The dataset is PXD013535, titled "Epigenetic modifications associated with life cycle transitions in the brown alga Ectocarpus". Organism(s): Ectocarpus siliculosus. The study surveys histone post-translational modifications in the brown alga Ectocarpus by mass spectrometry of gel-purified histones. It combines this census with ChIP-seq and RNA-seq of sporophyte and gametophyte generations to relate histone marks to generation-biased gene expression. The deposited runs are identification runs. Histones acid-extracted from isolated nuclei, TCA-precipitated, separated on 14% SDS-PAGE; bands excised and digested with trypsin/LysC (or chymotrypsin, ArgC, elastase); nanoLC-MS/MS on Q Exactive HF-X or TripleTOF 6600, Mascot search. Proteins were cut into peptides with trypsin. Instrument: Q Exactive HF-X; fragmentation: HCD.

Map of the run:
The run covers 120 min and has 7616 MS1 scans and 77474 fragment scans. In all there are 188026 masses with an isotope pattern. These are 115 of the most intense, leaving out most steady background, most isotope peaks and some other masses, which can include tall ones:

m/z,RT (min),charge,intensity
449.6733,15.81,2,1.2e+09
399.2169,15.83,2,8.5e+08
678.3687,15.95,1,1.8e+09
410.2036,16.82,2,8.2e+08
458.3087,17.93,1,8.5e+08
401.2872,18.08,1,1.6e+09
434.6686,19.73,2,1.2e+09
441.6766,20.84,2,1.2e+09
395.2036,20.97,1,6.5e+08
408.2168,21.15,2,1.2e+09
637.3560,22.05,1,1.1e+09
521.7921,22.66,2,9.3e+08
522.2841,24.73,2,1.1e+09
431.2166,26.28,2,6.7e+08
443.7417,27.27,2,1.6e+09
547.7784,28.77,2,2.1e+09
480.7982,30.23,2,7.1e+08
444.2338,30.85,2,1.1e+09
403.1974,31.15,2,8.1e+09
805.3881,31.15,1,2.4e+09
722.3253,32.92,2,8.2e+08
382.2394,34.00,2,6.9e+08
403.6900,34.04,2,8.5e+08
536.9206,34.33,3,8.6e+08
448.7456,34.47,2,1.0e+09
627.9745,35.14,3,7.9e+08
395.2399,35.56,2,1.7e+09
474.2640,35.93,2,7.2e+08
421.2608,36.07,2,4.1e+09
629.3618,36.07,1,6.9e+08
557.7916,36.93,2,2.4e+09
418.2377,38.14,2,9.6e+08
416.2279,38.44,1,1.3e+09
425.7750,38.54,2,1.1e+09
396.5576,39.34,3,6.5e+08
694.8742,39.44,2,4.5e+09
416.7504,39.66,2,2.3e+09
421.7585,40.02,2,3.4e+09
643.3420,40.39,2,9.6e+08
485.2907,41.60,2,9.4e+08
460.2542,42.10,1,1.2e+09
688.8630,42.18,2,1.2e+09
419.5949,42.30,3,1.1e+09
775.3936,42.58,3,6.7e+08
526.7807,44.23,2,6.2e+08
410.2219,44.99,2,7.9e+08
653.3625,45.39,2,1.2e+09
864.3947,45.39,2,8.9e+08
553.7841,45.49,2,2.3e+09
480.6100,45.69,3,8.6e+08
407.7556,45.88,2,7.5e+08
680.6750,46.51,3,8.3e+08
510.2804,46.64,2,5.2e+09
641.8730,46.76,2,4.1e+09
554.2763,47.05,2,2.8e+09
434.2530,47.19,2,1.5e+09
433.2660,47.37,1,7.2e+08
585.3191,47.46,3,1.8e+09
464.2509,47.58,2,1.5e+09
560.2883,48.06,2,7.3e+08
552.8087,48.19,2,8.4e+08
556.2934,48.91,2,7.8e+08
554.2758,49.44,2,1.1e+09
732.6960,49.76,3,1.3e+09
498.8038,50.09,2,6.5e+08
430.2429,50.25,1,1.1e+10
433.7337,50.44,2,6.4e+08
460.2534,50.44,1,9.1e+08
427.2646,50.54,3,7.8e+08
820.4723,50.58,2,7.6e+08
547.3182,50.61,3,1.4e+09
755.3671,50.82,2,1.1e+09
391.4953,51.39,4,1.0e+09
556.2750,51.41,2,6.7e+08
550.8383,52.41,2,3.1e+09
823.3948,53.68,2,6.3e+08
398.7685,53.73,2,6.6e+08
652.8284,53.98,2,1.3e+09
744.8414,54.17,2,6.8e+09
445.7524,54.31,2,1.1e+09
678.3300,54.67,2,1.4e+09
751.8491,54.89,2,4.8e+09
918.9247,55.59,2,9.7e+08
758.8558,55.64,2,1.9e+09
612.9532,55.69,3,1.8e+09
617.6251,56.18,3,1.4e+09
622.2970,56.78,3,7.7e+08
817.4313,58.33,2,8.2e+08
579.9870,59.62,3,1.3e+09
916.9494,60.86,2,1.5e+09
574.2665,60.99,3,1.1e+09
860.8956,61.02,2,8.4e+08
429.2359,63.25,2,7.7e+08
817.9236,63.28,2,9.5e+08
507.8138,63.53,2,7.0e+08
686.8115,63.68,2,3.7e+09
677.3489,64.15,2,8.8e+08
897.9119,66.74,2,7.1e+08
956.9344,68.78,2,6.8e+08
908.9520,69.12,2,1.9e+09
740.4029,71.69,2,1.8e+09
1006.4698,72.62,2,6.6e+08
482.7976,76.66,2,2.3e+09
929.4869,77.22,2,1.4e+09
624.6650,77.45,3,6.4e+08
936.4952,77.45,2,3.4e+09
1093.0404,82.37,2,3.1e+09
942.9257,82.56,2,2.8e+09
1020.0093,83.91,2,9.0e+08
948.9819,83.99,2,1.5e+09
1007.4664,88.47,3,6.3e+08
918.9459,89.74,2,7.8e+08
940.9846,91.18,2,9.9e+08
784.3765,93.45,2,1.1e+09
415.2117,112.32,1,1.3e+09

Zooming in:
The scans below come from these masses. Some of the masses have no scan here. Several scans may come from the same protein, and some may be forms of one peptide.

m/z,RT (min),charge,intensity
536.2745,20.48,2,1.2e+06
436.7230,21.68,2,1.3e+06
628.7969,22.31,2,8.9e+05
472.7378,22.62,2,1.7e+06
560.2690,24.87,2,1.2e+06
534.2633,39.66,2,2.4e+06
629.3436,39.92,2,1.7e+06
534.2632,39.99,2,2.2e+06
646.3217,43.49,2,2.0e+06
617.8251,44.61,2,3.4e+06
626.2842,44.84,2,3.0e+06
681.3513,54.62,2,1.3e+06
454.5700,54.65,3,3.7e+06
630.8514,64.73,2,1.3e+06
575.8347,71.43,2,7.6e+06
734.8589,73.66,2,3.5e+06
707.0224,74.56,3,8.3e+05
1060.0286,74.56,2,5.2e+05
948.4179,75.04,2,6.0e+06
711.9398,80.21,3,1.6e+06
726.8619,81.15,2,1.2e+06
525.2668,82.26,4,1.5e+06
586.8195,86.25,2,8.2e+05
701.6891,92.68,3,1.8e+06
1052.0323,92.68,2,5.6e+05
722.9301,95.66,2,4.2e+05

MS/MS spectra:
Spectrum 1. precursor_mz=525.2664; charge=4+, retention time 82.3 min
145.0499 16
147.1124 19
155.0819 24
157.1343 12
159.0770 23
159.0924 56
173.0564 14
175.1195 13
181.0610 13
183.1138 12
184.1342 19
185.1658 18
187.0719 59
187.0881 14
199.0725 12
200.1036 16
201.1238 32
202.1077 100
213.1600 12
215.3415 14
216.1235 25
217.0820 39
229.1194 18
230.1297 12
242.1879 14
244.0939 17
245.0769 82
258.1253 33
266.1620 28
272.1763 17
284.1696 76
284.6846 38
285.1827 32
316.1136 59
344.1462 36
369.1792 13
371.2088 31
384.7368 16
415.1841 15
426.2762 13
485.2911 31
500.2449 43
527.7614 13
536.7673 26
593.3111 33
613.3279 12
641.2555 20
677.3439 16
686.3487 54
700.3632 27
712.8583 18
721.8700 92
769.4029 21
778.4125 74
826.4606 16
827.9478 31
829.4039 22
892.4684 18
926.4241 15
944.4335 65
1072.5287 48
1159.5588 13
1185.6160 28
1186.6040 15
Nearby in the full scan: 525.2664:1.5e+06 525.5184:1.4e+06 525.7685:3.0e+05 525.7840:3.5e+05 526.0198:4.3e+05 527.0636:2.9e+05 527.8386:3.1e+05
Fragment ions: 147.1124 (y1) | 284.1696 (y2) | 500.2449 (y4) | 613.3279 (y5) | 700.3632 (y6) | 829.4039 (y7) | 944.4335 (y8) | 1072.5287 (y9) | 536.7673 (y9^2) | 1185.6160 (y10) | 593.3111 (y10^2) | 686.3487 (y11^2) | 721.8700 (y12^2) | 778.4125 (y13^2) | 827.9478 (y14^2) | 892.4684 (y15^2) | 200.1036 (b3) | 266.1620 (y2-18) | 926.4241 (y8-18) | 527.7614 (y9-18^2) | 677.3439 (y11-18^2) | 712.8583 (y12-18^2) | 769.4029 (y13-18^2) | 159.0770 (AD-28 internal) | 183.1138 (SL-18 internal) | 185.1658 (VL-28 internal) | 187.0719 (AD internal) | 199.0725 (ES-18 internal) | 201.1238 (SL internal) | 213.1600 (VL internal) | 217.0820 (ES internal) | 229.1194 (EV internal) | 230.1297 (AW-28 internal) | 242.1879 (LK internal) | 245.0769 (DE internal) | 258.1253 (AW internal) | 316.1136 (ADE internal) | 344.1462 (DEV internal) | 371.2088 (LAW internal) | 415.1841 (ADEV internal) | 159.0924 (immonium W)
Top hit: GAADEVLAWLKDESLTDHK (secure, 99%)

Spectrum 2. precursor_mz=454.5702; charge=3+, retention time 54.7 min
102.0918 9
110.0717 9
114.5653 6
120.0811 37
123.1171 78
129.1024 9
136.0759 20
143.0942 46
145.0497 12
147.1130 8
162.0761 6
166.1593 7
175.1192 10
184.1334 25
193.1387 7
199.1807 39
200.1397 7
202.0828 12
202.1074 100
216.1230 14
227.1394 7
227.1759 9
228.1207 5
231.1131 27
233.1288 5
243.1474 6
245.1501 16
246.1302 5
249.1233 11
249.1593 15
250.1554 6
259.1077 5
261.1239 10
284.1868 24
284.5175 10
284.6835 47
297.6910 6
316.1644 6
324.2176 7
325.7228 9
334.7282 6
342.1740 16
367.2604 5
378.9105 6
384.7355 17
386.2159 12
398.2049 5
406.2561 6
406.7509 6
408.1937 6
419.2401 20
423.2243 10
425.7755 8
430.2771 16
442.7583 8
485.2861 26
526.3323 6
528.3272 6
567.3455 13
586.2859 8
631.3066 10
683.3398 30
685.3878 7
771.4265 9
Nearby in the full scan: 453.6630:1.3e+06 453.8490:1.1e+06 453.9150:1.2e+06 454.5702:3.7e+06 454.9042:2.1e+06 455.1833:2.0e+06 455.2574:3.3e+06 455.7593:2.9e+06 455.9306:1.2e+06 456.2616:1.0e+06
Fragment ions: 175.1192 (y1) | 430.2771 (y4) | 771.4265 (y7) | 386.2159 (y7^2) | 442.7583 (y8^2) | 259.1077 (b2-18) | 249.1233 (a2) | 110.0717 (immonium H) | 120.0811 (immonium F)
Top hit: EFSNLGFHALAR (probable, 90%)

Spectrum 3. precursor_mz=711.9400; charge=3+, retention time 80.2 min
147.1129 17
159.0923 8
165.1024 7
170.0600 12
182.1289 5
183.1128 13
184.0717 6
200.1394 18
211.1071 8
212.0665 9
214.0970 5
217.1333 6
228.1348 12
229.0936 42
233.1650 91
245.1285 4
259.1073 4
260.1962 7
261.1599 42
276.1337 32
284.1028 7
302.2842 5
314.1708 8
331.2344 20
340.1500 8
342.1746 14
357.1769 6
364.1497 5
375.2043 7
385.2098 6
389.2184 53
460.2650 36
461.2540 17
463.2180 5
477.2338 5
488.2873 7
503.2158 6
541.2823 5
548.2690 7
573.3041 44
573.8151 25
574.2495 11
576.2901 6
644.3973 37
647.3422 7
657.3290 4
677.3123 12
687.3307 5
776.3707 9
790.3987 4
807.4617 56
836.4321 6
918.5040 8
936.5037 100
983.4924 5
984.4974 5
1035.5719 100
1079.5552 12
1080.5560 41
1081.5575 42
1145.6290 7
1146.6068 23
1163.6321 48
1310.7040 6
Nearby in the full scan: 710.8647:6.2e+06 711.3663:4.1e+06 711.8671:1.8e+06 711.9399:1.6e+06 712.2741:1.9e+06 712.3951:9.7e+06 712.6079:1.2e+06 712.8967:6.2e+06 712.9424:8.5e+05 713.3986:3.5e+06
Fragment ions: -
Top hit: no peptide assigned

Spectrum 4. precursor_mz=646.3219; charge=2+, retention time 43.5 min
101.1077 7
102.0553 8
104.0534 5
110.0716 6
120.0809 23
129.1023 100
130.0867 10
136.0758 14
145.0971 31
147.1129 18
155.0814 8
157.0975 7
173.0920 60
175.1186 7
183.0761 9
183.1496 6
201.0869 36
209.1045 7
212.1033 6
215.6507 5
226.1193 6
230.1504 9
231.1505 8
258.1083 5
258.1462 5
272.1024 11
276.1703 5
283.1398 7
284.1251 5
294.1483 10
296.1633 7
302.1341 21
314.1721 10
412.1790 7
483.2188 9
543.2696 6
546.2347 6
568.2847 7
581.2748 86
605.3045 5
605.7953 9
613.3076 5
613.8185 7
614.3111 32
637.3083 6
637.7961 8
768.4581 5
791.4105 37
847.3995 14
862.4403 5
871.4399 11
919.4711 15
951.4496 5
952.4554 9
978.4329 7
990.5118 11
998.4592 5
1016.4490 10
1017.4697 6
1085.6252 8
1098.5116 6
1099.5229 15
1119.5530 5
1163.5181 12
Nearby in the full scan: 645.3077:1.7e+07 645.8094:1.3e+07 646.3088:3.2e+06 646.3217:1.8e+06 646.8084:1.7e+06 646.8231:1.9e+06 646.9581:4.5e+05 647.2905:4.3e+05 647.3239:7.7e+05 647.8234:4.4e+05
Fragment ions: 147.1129 (y1) | 581.2748 (y4) | 791.4105 (y6) | 862.4403 (y7) | 919.4711 (y8) | 990.5118 (y9) | 1119.5530 (y10) | 173.0920 (b2) | 302.1341 (b3) | 129.1023 (y1-18) | 130.0867 (y1-17) | 155.0814 (b2-18) | 284.1251 (b3-18) | 412.1790 (b5-18) | 483.2188 (b6-18) | 145.0971 (a2) | 183.0761 (AE-18 internal) | 201.0869 (AE internal) | 226.1193 (GAP internal) | 258.1083 (EAG internal) | 101.1077 (immonium K) | 102.0553 (immonium E) | 136.0758 (immonium Y)
Top hit: TAEAGAPIPC(+71.04)YK (favoured, 70%); alternatively none of these (outside chance, 30%)

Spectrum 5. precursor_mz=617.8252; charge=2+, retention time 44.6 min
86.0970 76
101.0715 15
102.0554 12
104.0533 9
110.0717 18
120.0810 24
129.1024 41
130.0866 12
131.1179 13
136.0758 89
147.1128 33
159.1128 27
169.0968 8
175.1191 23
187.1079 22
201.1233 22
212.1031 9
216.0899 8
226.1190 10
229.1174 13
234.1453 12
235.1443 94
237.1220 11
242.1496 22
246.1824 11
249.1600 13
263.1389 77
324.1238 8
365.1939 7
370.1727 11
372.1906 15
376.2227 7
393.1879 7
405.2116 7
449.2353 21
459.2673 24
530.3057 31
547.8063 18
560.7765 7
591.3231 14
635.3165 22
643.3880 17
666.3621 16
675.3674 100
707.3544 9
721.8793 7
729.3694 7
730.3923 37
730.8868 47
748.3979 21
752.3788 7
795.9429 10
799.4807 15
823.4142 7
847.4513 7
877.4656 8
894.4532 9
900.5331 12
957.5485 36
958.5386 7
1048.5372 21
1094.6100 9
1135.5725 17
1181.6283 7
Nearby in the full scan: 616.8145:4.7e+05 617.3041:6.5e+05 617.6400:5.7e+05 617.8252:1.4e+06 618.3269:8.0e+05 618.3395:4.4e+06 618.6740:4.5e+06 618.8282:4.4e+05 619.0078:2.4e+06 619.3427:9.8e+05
Fragment ions: 147.1128 (y1) | 234.1453 (y2) | 449.2353 (y4) | 635.3165 (y5) | 748.3979 (y6) | 1048.5372 (y10) | 1135.5725 (y11) | 187.1079 (b2) | 129.1024 (y1-18) | 130.0866 (y1-17) | 730.3923 (y6-18) | 169.0968 (b2-18) | 226.1190 (b3-18) | 370.1727 (b5-18) | 159.1128 (a2) | 86.0970 (immonium L/I) | 101.0715 (immonium Q)
Top hit: VSGGSVLWSQSK (secure, 99%)

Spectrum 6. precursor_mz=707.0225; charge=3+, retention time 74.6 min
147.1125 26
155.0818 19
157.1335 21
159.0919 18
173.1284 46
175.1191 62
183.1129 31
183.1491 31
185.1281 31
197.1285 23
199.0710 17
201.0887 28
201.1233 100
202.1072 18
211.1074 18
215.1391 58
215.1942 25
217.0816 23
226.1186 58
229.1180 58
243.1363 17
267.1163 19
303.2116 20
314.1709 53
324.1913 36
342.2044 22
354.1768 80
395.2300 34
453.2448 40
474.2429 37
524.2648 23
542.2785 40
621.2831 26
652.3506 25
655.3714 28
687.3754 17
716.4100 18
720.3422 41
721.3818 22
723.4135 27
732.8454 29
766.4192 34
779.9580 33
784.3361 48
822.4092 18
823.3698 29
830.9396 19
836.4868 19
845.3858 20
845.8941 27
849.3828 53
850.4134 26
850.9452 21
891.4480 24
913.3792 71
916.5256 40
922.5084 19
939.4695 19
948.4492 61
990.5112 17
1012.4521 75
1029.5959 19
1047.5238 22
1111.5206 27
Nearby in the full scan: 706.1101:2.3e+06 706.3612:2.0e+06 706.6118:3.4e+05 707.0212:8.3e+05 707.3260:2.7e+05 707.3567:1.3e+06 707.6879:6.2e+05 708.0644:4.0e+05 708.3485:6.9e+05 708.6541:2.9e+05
Fragment ions: 175.1191 (y1) | 202.1072 (y3^2) | 474.2429 (y4) | 621.2831 (y5) | 784.3361 (y6) | 913.3792 (y7) | 1012.4521 (y8) | 1111.5206 (y9) | 732.8454 (y12^2) | 229.1180 (b2) | 342.2044 (b3) | 542.2785 (b5) | 655.3714 (b6) | 720.3422 (y6-64) | 849.3828 (y7-64) | 948.4492 (y8-64) | 1047.5238 (y9-64) | 845.3858 (y14-17^2) | 211.1074 (b2-18) | 324.1913 (b3-18) | 395.2300 (b4-18) | 524.2648 (b5-18) | 990.5112 (b9-18) | 201.1233 (a2) | 314.1709 (LAE internal) | 354.1768 (PQQ internal) | 453.2448 (PQQV internal) | 845.8941 (y14-17^2 M+1)
Top hit: EVLAEIPQQVVEYM(+15.99)ANNR (secure, 99%)

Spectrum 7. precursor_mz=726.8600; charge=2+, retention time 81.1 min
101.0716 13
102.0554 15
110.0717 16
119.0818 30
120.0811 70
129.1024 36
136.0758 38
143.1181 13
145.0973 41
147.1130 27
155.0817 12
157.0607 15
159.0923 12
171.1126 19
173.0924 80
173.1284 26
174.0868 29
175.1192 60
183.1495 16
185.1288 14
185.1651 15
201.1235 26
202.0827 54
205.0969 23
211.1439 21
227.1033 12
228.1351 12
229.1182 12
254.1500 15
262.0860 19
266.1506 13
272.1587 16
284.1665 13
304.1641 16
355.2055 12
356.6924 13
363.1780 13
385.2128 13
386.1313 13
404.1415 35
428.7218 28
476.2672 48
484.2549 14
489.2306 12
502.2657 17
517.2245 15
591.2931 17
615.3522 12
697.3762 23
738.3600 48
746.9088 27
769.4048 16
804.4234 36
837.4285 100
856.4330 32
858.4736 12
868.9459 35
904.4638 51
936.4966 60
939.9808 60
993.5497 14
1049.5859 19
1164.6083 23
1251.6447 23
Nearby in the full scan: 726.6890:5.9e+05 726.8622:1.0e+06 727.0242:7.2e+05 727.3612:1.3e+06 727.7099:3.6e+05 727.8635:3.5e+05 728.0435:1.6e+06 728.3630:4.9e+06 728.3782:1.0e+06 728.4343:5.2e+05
Fragment ions: 175.1192 (y1) | 363.1780 (y3) | 476.2672 (y4) | 591.2931 (y5) | 738.3600 (y6) | 837.4285 (y7) | 936.4966 (y8) | 1049.5859 (y9) | 1164.6083 (y10) | 1251.6447 (y11) | 202.0827 (b2) | 404.1415 (b4) | 517.2245 (b5) | 386.1313 (b4-18) | 174.0868 (a2) | 489.2306 (a5) | 120.0811 (immonium F)
Top hit: NSSDLVVFDLGMR (secure, 99%)

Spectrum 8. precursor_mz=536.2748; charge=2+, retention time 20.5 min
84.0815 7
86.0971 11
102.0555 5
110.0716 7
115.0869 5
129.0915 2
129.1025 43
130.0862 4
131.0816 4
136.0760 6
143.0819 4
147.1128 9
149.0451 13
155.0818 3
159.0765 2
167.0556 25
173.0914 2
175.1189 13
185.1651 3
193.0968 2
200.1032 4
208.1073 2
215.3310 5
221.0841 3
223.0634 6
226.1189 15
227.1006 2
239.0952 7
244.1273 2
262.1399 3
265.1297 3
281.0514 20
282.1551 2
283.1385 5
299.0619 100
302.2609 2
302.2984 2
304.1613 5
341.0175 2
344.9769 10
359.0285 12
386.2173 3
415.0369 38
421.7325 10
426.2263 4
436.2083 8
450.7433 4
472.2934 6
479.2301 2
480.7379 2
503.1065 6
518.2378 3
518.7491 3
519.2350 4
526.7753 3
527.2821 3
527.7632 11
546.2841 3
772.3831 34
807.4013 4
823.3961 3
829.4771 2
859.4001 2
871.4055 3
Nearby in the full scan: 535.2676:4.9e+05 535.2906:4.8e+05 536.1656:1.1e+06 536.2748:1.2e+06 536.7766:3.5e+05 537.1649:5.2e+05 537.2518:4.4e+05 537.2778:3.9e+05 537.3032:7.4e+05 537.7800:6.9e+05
Fragment ions: 175.1189 (y1) | 304.1613 (y2) | 546.2841 (y4) | 772.3831 (y6) | 450.7433 (y7^2) | 282.1551 (b3-18) | 283.1385 (b3-17) | 527.7632 (precursor-17^2) | 84.0815 (immonium K-17) | 86.0971 (immonium L/I) | 102.0555 (immonium E)
Top hit: GNKPELEER (favoured, 75%); alternatively none of these (outside chance, 25%)

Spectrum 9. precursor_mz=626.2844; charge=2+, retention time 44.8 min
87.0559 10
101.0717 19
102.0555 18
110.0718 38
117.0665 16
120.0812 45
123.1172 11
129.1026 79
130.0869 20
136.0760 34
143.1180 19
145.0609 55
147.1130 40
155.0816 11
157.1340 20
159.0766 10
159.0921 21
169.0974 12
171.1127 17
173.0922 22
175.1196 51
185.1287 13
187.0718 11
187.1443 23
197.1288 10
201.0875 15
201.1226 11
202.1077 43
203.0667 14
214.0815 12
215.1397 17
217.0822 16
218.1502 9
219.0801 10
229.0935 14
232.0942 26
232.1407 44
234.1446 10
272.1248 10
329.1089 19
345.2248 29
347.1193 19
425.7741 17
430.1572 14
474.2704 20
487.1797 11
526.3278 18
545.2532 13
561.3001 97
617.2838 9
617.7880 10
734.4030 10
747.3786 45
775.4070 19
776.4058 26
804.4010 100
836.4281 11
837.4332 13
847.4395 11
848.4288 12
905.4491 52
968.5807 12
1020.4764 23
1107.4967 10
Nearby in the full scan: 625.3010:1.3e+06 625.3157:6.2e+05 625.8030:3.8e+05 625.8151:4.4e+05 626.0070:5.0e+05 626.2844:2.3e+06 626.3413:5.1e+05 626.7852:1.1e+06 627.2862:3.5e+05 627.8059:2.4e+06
Fragment ions: 175.1196 (y1) | 232.1407 (y2) | 345.2248 (y3) | 474.2704 (y4) | 561.3001 (y5) | 747.3786 (y6) | 804.4010 (y7) | 905.4491 (y8) | 1020.4764 (y9) | 145.0609 (b2) | 232.0942 (b3) | 347.1193 (b4) | 545.2532 (y10-18^2) | 214.0815 (b3-18) | 329.1089 (b4-18) | 430.1572 (b5-18) | 487.1797 (b6-18) | 117.0665 (a2) | 617.2838 (precursor-18^2) | 143.1180 (IG-28 internal) | 159.0766 (TG internal) | 171.1127 (IG internal) | 203.0667 (SD internal) | 217.0822 (DT internal) | 102.0555 (immonium E) | 159.0921 (immonium W) | 617.7880 (precursor-18^2 M+1)
Top hit: SGSDTGWSEIGR (secure, 99%)

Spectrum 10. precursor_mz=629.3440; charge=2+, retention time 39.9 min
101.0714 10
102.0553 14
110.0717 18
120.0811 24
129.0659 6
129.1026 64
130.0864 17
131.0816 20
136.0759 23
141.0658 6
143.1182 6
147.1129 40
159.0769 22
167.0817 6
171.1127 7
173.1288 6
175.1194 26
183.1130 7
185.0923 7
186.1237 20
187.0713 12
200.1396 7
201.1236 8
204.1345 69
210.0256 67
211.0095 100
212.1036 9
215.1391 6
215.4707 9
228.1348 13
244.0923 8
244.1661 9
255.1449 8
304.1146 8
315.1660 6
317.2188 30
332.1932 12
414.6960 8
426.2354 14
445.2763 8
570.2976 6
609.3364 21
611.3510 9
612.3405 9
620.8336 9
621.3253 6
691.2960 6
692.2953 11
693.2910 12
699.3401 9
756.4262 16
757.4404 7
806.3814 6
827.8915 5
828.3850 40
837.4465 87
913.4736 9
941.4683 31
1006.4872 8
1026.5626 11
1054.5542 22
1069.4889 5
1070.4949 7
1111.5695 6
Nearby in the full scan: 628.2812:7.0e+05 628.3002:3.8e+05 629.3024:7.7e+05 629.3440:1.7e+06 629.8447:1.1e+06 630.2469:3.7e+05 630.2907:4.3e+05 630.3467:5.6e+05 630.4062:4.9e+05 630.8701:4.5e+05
Fragment ions: 147.1129 (y1) | 204.1345 (y2) | 317.2188 (y3) | 570.2976 (b5) | 699.3401 (b6) | 828.3850 (b7) | 414.6960 (b7^2) | 941.4683 (b8) | 1054.5542 (b9) | 1111.5695 (b10) | 129.1026 (y1-18) | 130.0864 (y1-17) | 186.1237 (y2-18) | 913.4736 (a8) | 1026.5626 (a9) | 620.8336 (precursor-17^2) | 101.0714 (immonium Q) | 102.0553 (immonium E)
Top hit: RQEGVEEILGK (secure, 99%)

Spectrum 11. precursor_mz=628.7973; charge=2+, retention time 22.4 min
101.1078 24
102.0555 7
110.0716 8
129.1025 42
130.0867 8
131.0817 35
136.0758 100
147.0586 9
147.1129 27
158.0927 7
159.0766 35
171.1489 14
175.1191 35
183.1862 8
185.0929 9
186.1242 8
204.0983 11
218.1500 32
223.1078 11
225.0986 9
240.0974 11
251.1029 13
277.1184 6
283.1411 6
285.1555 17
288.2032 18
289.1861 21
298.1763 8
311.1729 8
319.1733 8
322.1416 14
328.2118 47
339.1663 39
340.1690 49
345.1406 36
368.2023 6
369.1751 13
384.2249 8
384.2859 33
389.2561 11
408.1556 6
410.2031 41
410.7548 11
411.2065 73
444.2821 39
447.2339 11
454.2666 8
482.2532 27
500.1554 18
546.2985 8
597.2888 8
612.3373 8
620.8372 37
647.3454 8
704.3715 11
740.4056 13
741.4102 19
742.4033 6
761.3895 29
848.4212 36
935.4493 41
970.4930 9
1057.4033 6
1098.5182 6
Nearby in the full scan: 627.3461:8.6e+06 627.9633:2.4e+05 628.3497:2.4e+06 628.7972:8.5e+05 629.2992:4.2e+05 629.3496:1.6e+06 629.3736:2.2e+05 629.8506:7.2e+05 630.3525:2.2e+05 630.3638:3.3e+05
Fragment ions: 175.1191 (y1) | 319.1733 (y3) | 447.2339 (y4) | 546.2985 (y5) | 647.3454 (y6) | 704.3715 (y7) | 761.3895 (y8) | 848.4212 (y9) | 935.4493 (y10) | 1098.5182 (y11) | 159.0766 (b2) | 322.1416 (b3) | 158.0927 (y1-17) | 131.0817 (a2) | 136.0758 (immonium Y)
Top hit: SAYSSGGTVQSGR (secure, 99%)

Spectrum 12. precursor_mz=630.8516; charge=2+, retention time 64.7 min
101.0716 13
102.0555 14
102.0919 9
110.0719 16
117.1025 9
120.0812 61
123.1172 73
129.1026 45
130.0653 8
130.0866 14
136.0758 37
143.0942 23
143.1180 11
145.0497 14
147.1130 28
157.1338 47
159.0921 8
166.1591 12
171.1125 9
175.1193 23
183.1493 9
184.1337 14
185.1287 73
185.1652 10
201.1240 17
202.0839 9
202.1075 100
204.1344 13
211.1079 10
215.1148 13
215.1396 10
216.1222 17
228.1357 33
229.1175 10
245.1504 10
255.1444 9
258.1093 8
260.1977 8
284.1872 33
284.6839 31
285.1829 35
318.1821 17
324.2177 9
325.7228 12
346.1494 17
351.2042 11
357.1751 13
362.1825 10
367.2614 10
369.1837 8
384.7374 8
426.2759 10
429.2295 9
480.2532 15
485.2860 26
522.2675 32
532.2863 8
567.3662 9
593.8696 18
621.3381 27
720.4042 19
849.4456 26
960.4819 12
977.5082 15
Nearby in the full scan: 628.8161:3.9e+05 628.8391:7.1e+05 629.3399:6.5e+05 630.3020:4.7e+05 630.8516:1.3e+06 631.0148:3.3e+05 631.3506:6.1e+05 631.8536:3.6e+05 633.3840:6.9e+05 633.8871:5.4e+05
Fragment ions: 147.1130 (y1) | 204.1344 (y2) | 351.2042 (y3) | 522.2675 (y5) | 621.3381 (y6) | 720.4042 (y7) | 849.4456 (y8) | 977.5082 (y9) | 185.1287 (b2) | 129.1026 (y1-18) | 130.0866 (y1-17) | 960.4819 (y9-17) | 480.2532 (y9-18^2) | 157.1338 (a2) | 357.1751 (VQE internal) | 101.0716 (immonium Q) | 102.0555 (immonium E) | 120.0812 (immonium F)
Top hit: ALVQEVVGNFGK (secure, 99%)

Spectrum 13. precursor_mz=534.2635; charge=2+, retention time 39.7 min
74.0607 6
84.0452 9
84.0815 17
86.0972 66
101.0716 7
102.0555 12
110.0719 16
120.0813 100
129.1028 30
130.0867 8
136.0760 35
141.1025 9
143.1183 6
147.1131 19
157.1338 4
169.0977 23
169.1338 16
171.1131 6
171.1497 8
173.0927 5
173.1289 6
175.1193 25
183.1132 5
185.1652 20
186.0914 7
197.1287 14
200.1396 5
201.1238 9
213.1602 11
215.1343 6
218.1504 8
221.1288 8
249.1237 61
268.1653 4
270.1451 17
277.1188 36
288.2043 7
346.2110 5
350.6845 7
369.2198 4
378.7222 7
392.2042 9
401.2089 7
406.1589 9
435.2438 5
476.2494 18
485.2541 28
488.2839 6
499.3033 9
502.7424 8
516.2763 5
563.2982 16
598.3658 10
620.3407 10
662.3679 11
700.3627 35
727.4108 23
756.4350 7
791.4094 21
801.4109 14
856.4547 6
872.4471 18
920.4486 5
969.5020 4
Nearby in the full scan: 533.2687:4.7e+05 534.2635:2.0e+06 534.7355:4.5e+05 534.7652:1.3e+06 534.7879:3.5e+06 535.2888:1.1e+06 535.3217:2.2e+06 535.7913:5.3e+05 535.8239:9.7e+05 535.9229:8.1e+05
Fragment ions: 175.1193 (y1) | 288.2043 (y2) | 435.2438 (y3) | 563.2982 (y4) | 662.3679 (y5) | 791.4094 (y6) | 920.4486 (y7) | 277.1188 (b2) | 406.1589 (b3) | 499.3033 (y4-64) | 598.3658 (y5-64) | 727.4108 (y6-64) | 856.4547 (y7-64) | 249.1237 (a2) | 84.0452 (immonium E-18) | 86.0972 (immonium L/I) | 101.0716 (immonium Q) | 102.0555 (immonium E) | 120.0813 (immonium F)
Top hit: FEEVQM(+15.99)LR (secure, 99%)
Further peaks fit a co-eluting peptide: VPATPDEALR (2+), giving 197.1287 (b2) | 268.1653 (b3) | 488.2839 (y4) | 700.3627 (y6) | 801.4109 (y7) | 872.4471 (y8) | 969.5020 (y9)

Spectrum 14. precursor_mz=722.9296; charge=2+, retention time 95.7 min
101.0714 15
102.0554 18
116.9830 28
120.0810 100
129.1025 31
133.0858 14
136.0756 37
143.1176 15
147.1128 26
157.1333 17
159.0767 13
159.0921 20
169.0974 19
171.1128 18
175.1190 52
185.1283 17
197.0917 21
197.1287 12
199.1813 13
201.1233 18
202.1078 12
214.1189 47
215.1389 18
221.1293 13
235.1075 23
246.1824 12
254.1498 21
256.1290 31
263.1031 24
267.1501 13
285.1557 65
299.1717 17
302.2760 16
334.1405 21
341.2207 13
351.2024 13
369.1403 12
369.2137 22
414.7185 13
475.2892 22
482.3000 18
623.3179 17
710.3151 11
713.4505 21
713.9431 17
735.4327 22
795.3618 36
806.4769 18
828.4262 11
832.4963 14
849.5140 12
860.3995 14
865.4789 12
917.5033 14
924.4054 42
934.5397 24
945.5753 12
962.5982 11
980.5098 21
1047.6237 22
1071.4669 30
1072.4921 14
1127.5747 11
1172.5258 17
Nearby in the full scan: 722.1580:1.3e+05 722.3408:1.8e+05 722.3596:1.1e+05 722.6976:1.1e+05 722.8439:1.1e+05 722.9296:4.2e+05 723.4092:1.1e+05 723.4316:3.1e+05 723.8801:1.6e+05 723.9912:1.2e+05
Fragment ions: 147.1128 (y1) | 475.2892 (y4) | 735.4327 (y6) | 806.4769 (y7) | 934.5397 (y8) | 1047.6237 (y9) | 214.1189 (b2) | 285.1557 (b3) | 129.1025 (y1-18) | 917.5033 (y8-17) | 197.0917 (b2-17) | 299.1717 (NAL internal) | 101.0714 (immonium Q) | 120.0810 (immonium F)
Top hit: VNALLQAFISQLK (secure, 99%)
Further peaks fit a co-eluting peptide: GTLTFEGDATFER (2+), giving 159.0767 (b2) | 175.1190 (y1) | 623.3179 (y5) | 795.3618 (y7) | 924.4054 (y8) | 1172.5258 (y10)

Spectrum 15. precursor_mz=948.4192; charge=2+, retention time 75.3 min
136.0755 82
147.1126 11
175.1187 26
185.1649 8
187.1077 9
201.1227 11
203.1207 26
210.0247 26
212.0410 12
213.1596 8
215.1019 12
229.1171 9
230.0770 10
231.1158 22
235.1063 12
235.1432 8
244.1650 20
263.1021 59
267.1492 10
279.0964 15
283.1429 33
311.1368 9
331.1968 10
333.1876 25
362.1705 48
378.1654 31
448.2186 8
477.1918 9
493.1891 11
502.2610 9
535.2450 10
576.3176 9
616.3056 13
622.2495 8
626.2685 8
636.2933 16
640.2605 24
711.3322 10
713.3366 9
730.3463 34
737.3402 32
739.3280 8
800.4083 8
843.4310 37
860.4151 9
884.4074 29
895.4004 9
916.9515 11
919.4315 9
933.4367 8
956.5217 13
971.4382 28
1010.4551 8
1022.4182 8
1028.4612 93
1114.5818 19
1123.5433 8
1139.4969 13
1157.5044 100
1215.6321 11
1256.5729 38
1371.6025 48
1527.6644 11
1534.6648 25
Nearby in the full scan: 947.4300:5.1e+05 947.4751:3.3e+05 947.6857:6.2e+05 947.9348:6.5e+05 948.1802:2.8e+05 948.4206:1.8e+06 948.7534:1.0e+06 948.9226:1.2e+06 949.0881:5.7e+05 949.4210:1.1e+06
Fragment ions: 175.1187 (y1) | 333.1876 (y3) | 448.2186 (y4) | 535.2450 (y5) | 636.2933 (y6) | 737.3402 (y7) | 884.4074 (y8) | 971.4382 (y9) | 1028.4612 (y10) | 1157.5044 (y11) | 1256.5729 (y12) | 1371.6025 (y13) | 1534.6648 (y14) | 263.1021 (b2) | 362.1705 (b3) | 640.2605 (b5) | 739.3280 (b6) | 1010.4551 (y10-18) | 1139.4969 (y11-18) | 622.2495 (b5-18) | 235.1063 (a2) | 711.3322 (a6) | 187.1077 (DV-28 internal) | 201.1227 (VE-28 internal) | 215.1019 (DV internal) | 229.1171 (VE internal) | 279.0964 (YD internal) | 378.1654 (DVY internal) | 493.1891 (DVYD internal) | 136.0755 (immonium Y)
Top hit: FDVYDVEGSFTTSDASR (secure, 99%)

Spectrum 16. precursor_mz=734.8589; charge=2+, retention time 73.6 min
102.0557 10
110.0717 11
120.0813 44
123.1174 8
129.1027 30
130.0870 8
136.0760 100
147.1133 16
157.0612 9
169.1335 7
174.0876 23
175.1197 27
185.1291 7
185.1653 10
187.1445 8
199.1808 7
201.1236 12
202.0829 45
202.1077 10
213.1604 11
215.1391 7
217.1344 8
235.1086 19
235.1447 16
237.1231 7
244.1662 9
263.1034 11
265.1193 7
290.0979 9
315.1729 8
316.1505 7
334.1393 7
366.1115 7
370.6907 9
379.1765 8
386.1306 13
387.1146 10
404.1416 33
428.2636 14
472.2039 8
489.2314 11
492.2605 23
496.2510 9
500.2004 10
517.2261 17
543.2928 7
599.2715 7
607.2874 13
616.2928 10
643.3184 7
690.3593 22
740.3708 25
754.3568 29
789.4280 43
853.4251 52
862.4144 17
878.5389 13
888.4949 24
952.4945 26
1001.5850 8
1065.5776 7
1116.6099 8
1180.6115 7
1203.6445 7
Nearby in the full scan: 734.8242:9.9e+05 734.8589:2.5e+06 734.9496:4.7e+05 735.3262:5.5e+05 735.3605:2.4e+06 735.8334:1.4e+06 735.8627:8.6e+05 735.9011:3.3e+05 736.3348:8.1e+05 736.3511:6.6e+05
Relative to scan 7, the neutral mass is about 16.00 Da heavier. The peaks in common include scan 7's b2, b4, b5 and y1. Shifted by that mass: scan 7's y3 to 379.1765, y4 to 492.2605, y5 to 607.2874, y6 to 754.3568, y7 to 853.4251.
Fragment ions: 175.1197 (y1) | 379.1765 (y3) | 492.2605 (y4) | 607.2874 (y5) | 754.3568 (y6) | 853.4251 (y7) | 952.4945 (y8) | 1065.5776 (y9) | 1180.6115 (y10) | 202.0829 (b2) | 404.1416 (b4) | 517.2261 (b5) | 616.2928 (b6) | 428.2636 (y4-64) | 543.2928 (y5-64) | 690.3593 (y6-64) | 789.4280 (y7-64) | 888.4949 (y8-64) | 1001.5850 (y9-64) | 1116.6099 (y10-64) | 1203.6445 (y11-64) | 386.1306 (b4-18) | 387.1146 (b4-17) | 500.2004 (b5-17) | 599.2715 (b6-17) | 174.0876 (a2) | 489.2314 (a5) | 185.1653 (LV-28 internal) | 213.1604 (LV internal) | 235.1086 (FD-28 internal) | 263.1034 (FD internal) | 290.0979 (SSD internal) | 316.1505 (SDL internal) | 120.0813 (immonium F)
Top hit: NSSDLVVFDLGM(+15.99)R (secure, 99%)

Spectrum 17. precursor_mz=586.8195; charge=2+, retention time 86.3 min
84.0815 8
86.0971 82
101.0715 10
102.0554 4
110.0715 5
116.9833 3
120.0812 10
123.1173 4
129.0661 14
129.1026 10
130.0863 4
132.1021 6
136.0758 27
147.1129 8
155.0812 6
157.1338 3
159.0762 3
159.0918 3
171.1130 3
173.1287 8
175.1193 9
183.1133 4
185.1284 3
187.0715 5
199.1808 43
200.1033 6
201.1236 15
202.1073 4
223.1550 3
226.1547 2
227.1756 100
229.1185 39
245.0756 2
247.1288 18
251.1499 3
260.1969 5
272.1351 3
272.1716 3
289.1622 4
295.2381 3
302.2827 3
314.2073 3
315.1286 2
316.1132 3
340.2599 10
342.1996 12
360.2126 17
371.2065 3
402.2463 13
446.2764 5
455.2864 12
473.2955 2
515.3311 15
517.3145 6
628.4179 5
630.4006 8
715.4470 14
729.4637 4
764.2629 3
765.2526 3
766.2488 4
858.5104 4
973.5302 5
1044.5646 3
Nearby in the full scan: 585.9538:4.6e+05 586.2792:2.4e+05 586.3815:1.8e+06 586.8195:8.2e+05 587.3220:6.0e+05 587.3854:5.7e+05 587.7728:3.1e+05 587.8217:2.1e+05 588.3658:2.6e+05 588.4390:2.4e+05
Relative to scan 1, this peptide measures about 925.41 Da lighter. Shared peaks include that scan's b3 and y1. Shifted by that mass: that scan's y10 to 260.1969 (y2 here).
Fragment ions: 147.1129 (y1) | 260.1969 (y2) | 446.2764 (y3) | 517.3145 (y4) | 630.4006 (y5) | 729.4637 (y6) | 858.5104 (y7) | 973.5302 (y8) | 1044.5646 (y9) | 129.0661 (b2) | 200.1033 (b3) | 315.1286 (b4) | 129.1026 (y1-18) | 130.0863 (y1-17) | 101.0715 (a2) | 316.1132 (ADE internal) | 342.1996 (EVL internal) | 371.2065 (LAW internal) | 84.0815 (immonium K-17) | 86.0971 (immonium L/I) | 102.0554 (immonium E) | 159.0918 (immonium W)
Top hit: GAADEVLAWLK (secure, 99%)

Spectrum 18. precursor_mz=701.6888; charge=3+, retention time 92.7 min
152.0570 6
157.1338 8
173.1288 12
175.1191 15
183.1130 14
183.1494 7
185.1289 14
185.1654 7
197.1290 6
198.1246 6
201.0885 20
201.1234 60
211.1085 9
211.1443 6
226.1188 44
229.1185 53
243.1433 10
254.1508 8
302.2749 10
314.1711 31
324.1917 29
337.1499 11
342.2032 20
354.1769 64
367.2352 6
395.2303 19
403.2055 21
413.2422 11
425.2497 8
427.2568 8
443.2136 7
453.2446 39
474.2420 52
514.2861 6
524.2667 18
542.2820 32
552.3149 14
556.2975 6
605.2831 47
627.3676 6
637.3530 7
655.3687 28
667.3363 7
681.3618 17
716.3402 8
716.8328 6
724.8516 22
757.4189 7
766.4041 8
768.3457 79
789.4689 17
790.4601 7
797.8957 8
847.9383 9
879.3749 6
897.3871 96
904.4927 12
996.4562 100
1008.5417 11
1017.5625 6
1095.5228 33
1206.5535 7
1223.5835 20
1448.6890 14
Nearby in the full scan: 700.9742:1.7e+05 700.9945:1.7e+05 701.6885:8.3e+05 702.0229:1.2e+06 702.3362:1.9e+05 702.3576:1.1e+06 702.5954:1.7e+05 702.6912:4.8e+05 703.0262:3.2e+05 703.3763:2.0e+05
Against scan 6, the neutral mass is about 16.00 Da lighter. Recurring here: that scan's b2, b3, b5, b6, y1 and y4. Shifted by that mass: scan 6's y5 to 605.2831, y6 to 768.3457, y7 to 897.3871, y8 to 996.4562, y9 to 1095.5228.
Fragment ions: 175.1191 (y1) | 403.2055 (y3) | 474.2420 (y4) | 605.2831 (y5) | 768.3457 (y6) | 897.3871 (y7) | 996.4562 (y8) | 1095.5228 (y9) | 1223.5835 (y10) | 1448.6890 (y12) | 724.8516 (y12^2) | 229.1185 (b2) | 342.2032 (b3) | 413.2422 (b4) | 542.2820 (b5) | 655.3687 (b6) | 1008.5417 (b9) | 879.3749 (y7-18) | 1206.5535 (y10-17) | 716.3402 (y12-17^2) | 211.1085 (b2-18) | 324.1917 (b3-18) | 395.2303 (b4-18) | 524.2667 (b5-18) | 637.3530 (b6-18) | 201.1234 (a2) | 514.2861 (a5) | 627.3676 (a6) | 157.1338 (LA-28 internal) | 183.1494 (IP-28 internal) | 185.1289 (LA internal) | 198.1246 (PQ-28 internal) | 201.0885 (AE internal) | 211.1443 (IP internal) | 226.1188 (PQ internal) | 314.1711 (LAE internal) | 354.1769 (PQQ internal) | 427.2568 (LAEI internal) | 453.2446 (PQQV internal) | 552.3149 (PQQVV internal) | 681.3618 (PQQVVE internal)
Top hit: EVLAEIPQQVVEYMANNR (secure, 99%)

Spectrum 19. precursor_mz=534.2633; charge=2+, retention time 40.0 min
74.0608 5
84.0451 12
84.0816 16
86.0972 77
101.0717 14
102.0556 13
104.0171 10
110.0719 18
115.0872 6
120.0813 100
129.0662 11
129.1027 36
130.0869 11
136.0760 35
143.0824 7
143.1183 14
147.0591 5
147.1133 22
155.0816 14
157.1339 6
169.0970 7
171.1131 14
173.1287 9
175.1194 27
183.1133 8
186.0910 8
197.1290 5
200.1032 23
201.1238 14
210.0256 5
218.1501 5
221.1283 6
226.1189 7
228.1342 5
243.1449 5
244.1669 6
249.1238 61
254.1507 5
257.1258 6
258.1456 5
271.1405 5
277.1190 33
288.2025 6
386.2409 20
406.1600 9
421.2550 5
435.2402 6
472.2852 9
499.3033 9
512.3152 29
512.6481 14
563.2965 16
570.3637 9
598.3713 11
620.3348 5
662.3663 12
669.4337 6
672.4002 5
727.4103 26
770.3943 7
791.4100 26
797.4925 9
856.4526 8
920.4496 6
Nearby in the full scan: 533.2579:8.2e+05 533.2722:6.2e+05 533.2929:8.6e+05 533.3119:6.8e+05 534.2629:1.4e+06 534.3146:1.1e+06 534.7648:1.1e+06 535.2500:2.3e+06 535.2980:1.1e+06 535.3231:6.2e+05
Same precursor as scan 13 and at about the same time. The peaks in common include that scan's b3, y1, y2, y3, y4, y5, y6 and y7.
Fragment ions: 175.1194 (y1) | 288.2025 (y2) | 435.2402 (y3) | 563.2965 (y4) | 662.3663 (y5) | 791.4100 (y6) | 920.4496 (y7) | 277.1190 (b2) | 406.1600 (b3) | 499.3033 (y4-64) | 598.3713 (y5-64) | 727.4103 (y6-64) | 856.4526 (y7-64) | 249.1238 (a2) | 84.0451 (immonium E-18) | 86.0972 (immonium L/I) | 101.0717 (immonium Q) | 102.0556 (immonium E) | 120.0813 (immonium F)
Top hit: FEEVQM(+15.99)LR (secure, 99%)

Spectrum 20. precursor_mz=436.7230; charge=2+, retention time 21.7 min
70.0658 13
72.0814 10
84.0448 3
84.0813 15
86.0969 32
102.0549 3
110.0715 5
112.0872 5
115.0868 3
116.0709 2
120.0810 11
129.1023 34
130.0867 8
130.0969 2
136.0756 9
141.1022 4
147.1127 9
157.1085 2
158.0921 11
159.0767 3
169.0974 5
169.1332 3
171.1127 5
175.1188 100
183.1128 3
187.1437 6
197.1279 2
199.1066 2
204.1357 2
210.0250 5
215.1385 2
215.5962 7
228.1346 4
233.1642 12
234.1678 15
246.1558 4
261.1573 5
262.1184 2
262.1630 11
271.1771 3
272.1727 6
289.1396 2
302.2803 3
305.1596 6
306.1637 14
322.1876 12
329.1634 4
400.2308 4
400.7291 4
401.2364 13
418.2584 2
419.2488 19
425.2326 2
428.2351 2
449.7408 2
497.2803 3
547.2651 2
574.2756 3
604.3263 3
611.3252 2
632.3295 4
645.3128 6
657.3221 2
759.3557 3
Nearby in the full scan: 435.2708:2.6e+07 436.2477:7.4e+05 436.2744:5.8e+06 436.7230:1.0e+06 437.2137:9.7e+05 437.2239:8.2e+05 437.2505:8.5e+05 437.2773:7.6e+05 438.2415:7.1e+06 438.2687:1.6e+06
Fragment ions: 175.1188 (y1) | 272.1727 (y2) | 400.2308 (y3) | 574.2756 (y4) | 645.3128 (y5) | 759.3557 (y6) | 228.1346 (b2) | 157.1085 (y1-18) | 158.0921 (y1-17) | 271.1771 (a3) | 70.0658 (immonium P) | 84.0448 (immonium Q-17) | 86.0969 (immonium L/I) | 112.0872 (immonium R-17)
Top hit: INAC(+71.04)QPR (probable, 90%)

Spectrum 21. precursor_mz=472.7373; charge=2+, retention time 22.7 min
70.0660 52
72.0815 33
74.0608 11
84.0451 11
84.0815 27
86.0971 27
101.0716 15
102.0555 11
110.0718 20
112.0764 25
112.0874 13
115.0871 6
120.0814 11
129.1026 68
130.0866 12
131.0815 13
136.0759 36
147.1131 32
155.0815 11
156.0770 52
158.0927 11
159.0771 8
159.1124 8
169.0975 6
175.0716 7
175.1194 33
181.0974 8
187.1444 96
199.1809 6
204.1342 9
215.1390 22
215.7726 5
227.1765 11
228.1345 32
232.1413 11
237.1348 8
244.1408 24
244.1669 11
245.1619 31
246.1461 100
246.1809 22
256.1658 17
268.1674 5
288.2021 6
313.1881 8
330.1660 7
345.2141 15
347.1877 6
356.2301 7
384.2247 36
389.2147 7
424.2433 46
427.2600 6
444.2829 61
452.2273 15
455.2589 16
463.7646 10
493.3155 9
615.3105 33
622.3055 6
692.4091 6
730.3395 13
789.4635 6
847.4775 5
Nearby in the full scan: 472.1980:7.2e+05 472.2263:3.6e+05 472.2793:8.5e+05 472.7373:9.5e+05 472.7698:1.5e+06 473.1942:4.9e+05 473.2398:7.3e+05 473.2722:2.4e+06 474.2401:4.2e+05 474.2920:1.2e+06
Fragment ions: 147.1131 (y1) | 389.2147 (y3) | 615.3105 (y5) | 730.3395 (y6) | 215.1390 (b2) | 330.1660 (b3) | 129.1026 (y1-18) | 130.0866 (y1-17) | 74.0608 (a1) | 187.1444 (a2) | 70.0660 (immonium P) | 84.0451 (immonium E-18) | 84.0815 (immonium K-17) | 86.0971 (immonium L/I) | 101.0716 (immonium Q) | 102.0555 (immonium E)
Top hit: TLDPENQK (uncertain, 50%); alternatively none of these (uncertain, 50%)

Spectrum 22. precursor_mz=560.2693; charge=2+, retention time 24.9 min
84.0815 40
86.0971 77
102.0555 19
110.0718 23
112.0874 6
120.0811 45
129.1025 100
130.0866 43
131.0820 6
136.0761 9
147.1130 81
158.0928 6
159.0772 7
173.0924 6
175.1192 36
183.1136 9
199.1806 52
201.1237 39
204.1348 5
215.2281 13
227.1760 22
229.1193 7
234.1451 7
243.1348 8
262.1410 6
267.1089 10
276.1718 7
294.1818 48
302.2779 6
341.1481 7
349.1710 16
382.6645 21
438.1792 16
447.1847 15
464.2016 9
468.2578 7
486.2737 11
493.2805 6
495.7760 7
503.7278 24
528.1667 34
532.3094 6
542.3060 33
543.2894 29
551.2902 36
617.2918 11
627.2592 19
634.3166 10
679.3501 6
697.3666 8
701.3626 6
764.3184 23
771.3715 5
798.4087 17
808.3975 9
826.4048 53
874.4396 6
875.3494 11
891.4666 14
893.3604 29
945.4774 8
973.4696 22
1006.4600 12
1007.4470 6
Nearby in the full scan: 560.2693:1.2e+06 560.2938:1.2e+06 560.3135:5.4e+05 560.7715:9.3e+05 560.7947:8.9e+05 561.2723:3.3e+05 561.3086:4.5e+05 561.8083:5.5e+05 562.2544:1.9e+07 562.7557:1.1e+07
Fragment ions: 147.1130 (y1) | 262.1410 (y2) | 349.1710 (y3) | 464.2016 (y4) | 627.2592 (y5) | 764.3184 (y6) | 382.6645 (y6^2) | 893.3604 (y7) | 447.1847 (y7^2) | 1006.4600 (y8) | 503.7278 (y8^2) | 227.1760 (b2) | 493.2805 (b4) | 771.3715 (b6) | 129.1025 (y1-18) | 130.0866 (y1-17) | 875.3494 (y7-18) | 438.1792 (y7-18^2) | 199.1806 (a2) | 243.1348 (LE internal) | 267.1089 (EH internal) | 84.0815 (immonium K-17) | 86.0971 (immonium L/I) | 102.0555 (immonium E) | 110.0718 (immonium H) | 136.0761 (immonium Y)
Top hit: ILEHYDSDK (secure, 99%)

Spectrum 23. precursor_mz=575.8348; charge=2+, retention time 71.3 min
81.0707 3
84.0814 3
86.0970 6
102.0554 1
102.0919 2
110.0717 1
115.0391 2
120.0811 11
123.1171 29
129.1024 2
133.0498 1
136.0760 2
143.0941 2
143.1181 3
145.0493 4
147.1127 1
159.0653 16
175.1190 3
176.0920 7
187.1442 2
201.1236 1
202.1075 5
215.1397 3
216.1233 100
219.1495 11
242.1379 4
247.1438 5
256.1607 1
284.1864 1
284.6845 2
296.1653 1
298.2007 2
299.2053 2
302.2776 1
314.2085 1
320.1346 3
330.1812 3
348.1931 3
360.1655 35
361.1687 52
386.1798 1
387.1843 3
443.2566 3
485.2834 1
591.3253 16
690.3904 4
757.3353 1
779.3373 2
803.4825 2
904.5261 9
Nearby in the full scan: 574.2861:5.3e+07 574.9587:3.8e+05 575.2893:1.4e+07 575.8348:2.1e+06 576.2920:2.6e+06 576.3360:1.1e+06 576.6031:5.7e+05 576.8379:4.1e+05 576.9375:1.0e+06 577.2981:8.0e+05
Fragment ions: 175.1190 (y1) | 591.3253 (y5) | 296.1653 (y5^2) | 690.3904 (y6) | 803.4825 (y7) | 904.5261 (y8) | 247.1438 (b2) | 348.1931 (b3) | 330.1812 (b3-18) | 219.1495 (a2) | 314.2085 (VTL internal) | 86.0970 (immonium L/I) | 120.0811 (immonium F)
Top hit: FVTLVPATFR (secure, 99%)

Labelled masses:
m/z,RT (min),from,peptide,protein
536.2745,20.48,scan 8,GNKPELEER (uncertain),"RNA helicase (D8LHW4), if the peptide is right"
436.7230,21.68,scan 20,INAC(+71.04)QPR,C2 domain-containing protein (D7G7Q5)
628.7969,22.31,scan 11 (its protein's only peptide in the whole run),SAYSSGGTVQSGR,Uncharacterized protein (D8LG76) (rests on one peptide)
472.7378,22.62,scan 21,TLDPENQK (uncertain),"C2 domain-containing protein (D7G7Q5), if the peptide is right"
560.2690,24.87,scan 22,ILEHYDSDK,C2 domain-containing protein (D7G7Q5)
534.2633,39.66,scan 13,FEEVQM(+15.99)LR,C2 domain-containing protein (D7G7Q5)
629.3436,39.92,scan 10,RQEGVEEILGK,RNA helicase (D8LHW4)
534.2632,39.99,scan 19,FEEVQM(+15.99)LR,C2 domain-containing protein (D7G7Q5)
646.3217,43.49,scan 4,TAEAGAPIPC(+71.04)YK (uncertain),"C2 domain-containing protein (D7G7Q5), if the peptide is right"
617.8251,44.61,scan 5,VSGGSVLWSQSK,C2 domain-containing protein (D7G7Q5)
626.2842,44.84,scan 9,SGSDTGWSEIGR,C2 domain-containing protein (D7G7Q5)
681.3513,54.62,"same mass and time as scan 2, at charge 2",EFSNLGFHALAR,C2 domain-containing protein (D7G7Q5)
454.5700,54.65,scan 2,EFSNLGFHALAR,C2 domain-containing protein (D7G7Q5)
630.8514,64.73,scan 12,ALVQEVVGNFGK,RNA helicase (D8LHW4)
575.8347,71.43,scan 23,FVTLVPATFR,C2 domain-containing protein (D7G7Q5)
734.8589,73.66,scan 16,NSSDLVVFDLGM(+15.99)R,C2 domain-containing protein (D7G7Q5)
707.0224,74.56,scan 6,EVLAEIPQQVVEYM(+15.99)ANNR,C2 domain-containing protein (D7G7Q5)
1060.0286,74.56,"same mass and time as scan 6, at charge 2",EVLAEIPQQVVEYM(+15.99)ANNR,C2 domain-containing protein (D7G7Q5)
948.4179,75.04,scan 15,FDVYDVEGSFTTSDASR,C2 domain-containing protein (D7G7Q5)
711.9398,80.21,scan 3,unassigned,-
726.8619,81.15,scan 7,NSSDLVVFDLGMR,C2 domain-containing protein (D7G7Q5)
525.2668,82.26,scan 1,GAADEVLAWLKDESLTDHK,RNA helicase (D8LHW4)
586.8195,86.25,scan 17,GAADEVLAWLK,RNA helicase (D8LHW4)
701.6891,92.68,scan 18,EVLAEIPQQVVEYMANNR,C2 domain-containing protein (D7G7Q5)
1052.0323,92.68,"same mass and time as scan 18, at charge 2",EVLAEIPQQVVEYMANNR,C2 domain-containing protein (D7G7Q5)
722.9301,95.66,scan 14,VNALLQAFISQLK,RNA helicase (D8LHW4)

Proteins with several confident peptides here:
- Scans 1, 10, 12, 14 and 17: 5 peptides of RNA helicase (Esi_0020_0094, D8LHW4). These scans cover residues 146-175, 593-604 and 1106-1118 of its 2195 residues. Scan 8 may belong here too.
- Scans 2, 5, 6, 7, 9, 13, 15, 16, 18, 19, 20, 22 and 23: 10 peptides of C2 domain-containing protein (Esi_0085_0013, D7G7Q5). These scans cover residues 72-83, 95-129, 181-193, 226-237, 365-373 and 528-564 of its 593 residues. Scans 4 and 21 may belong here too.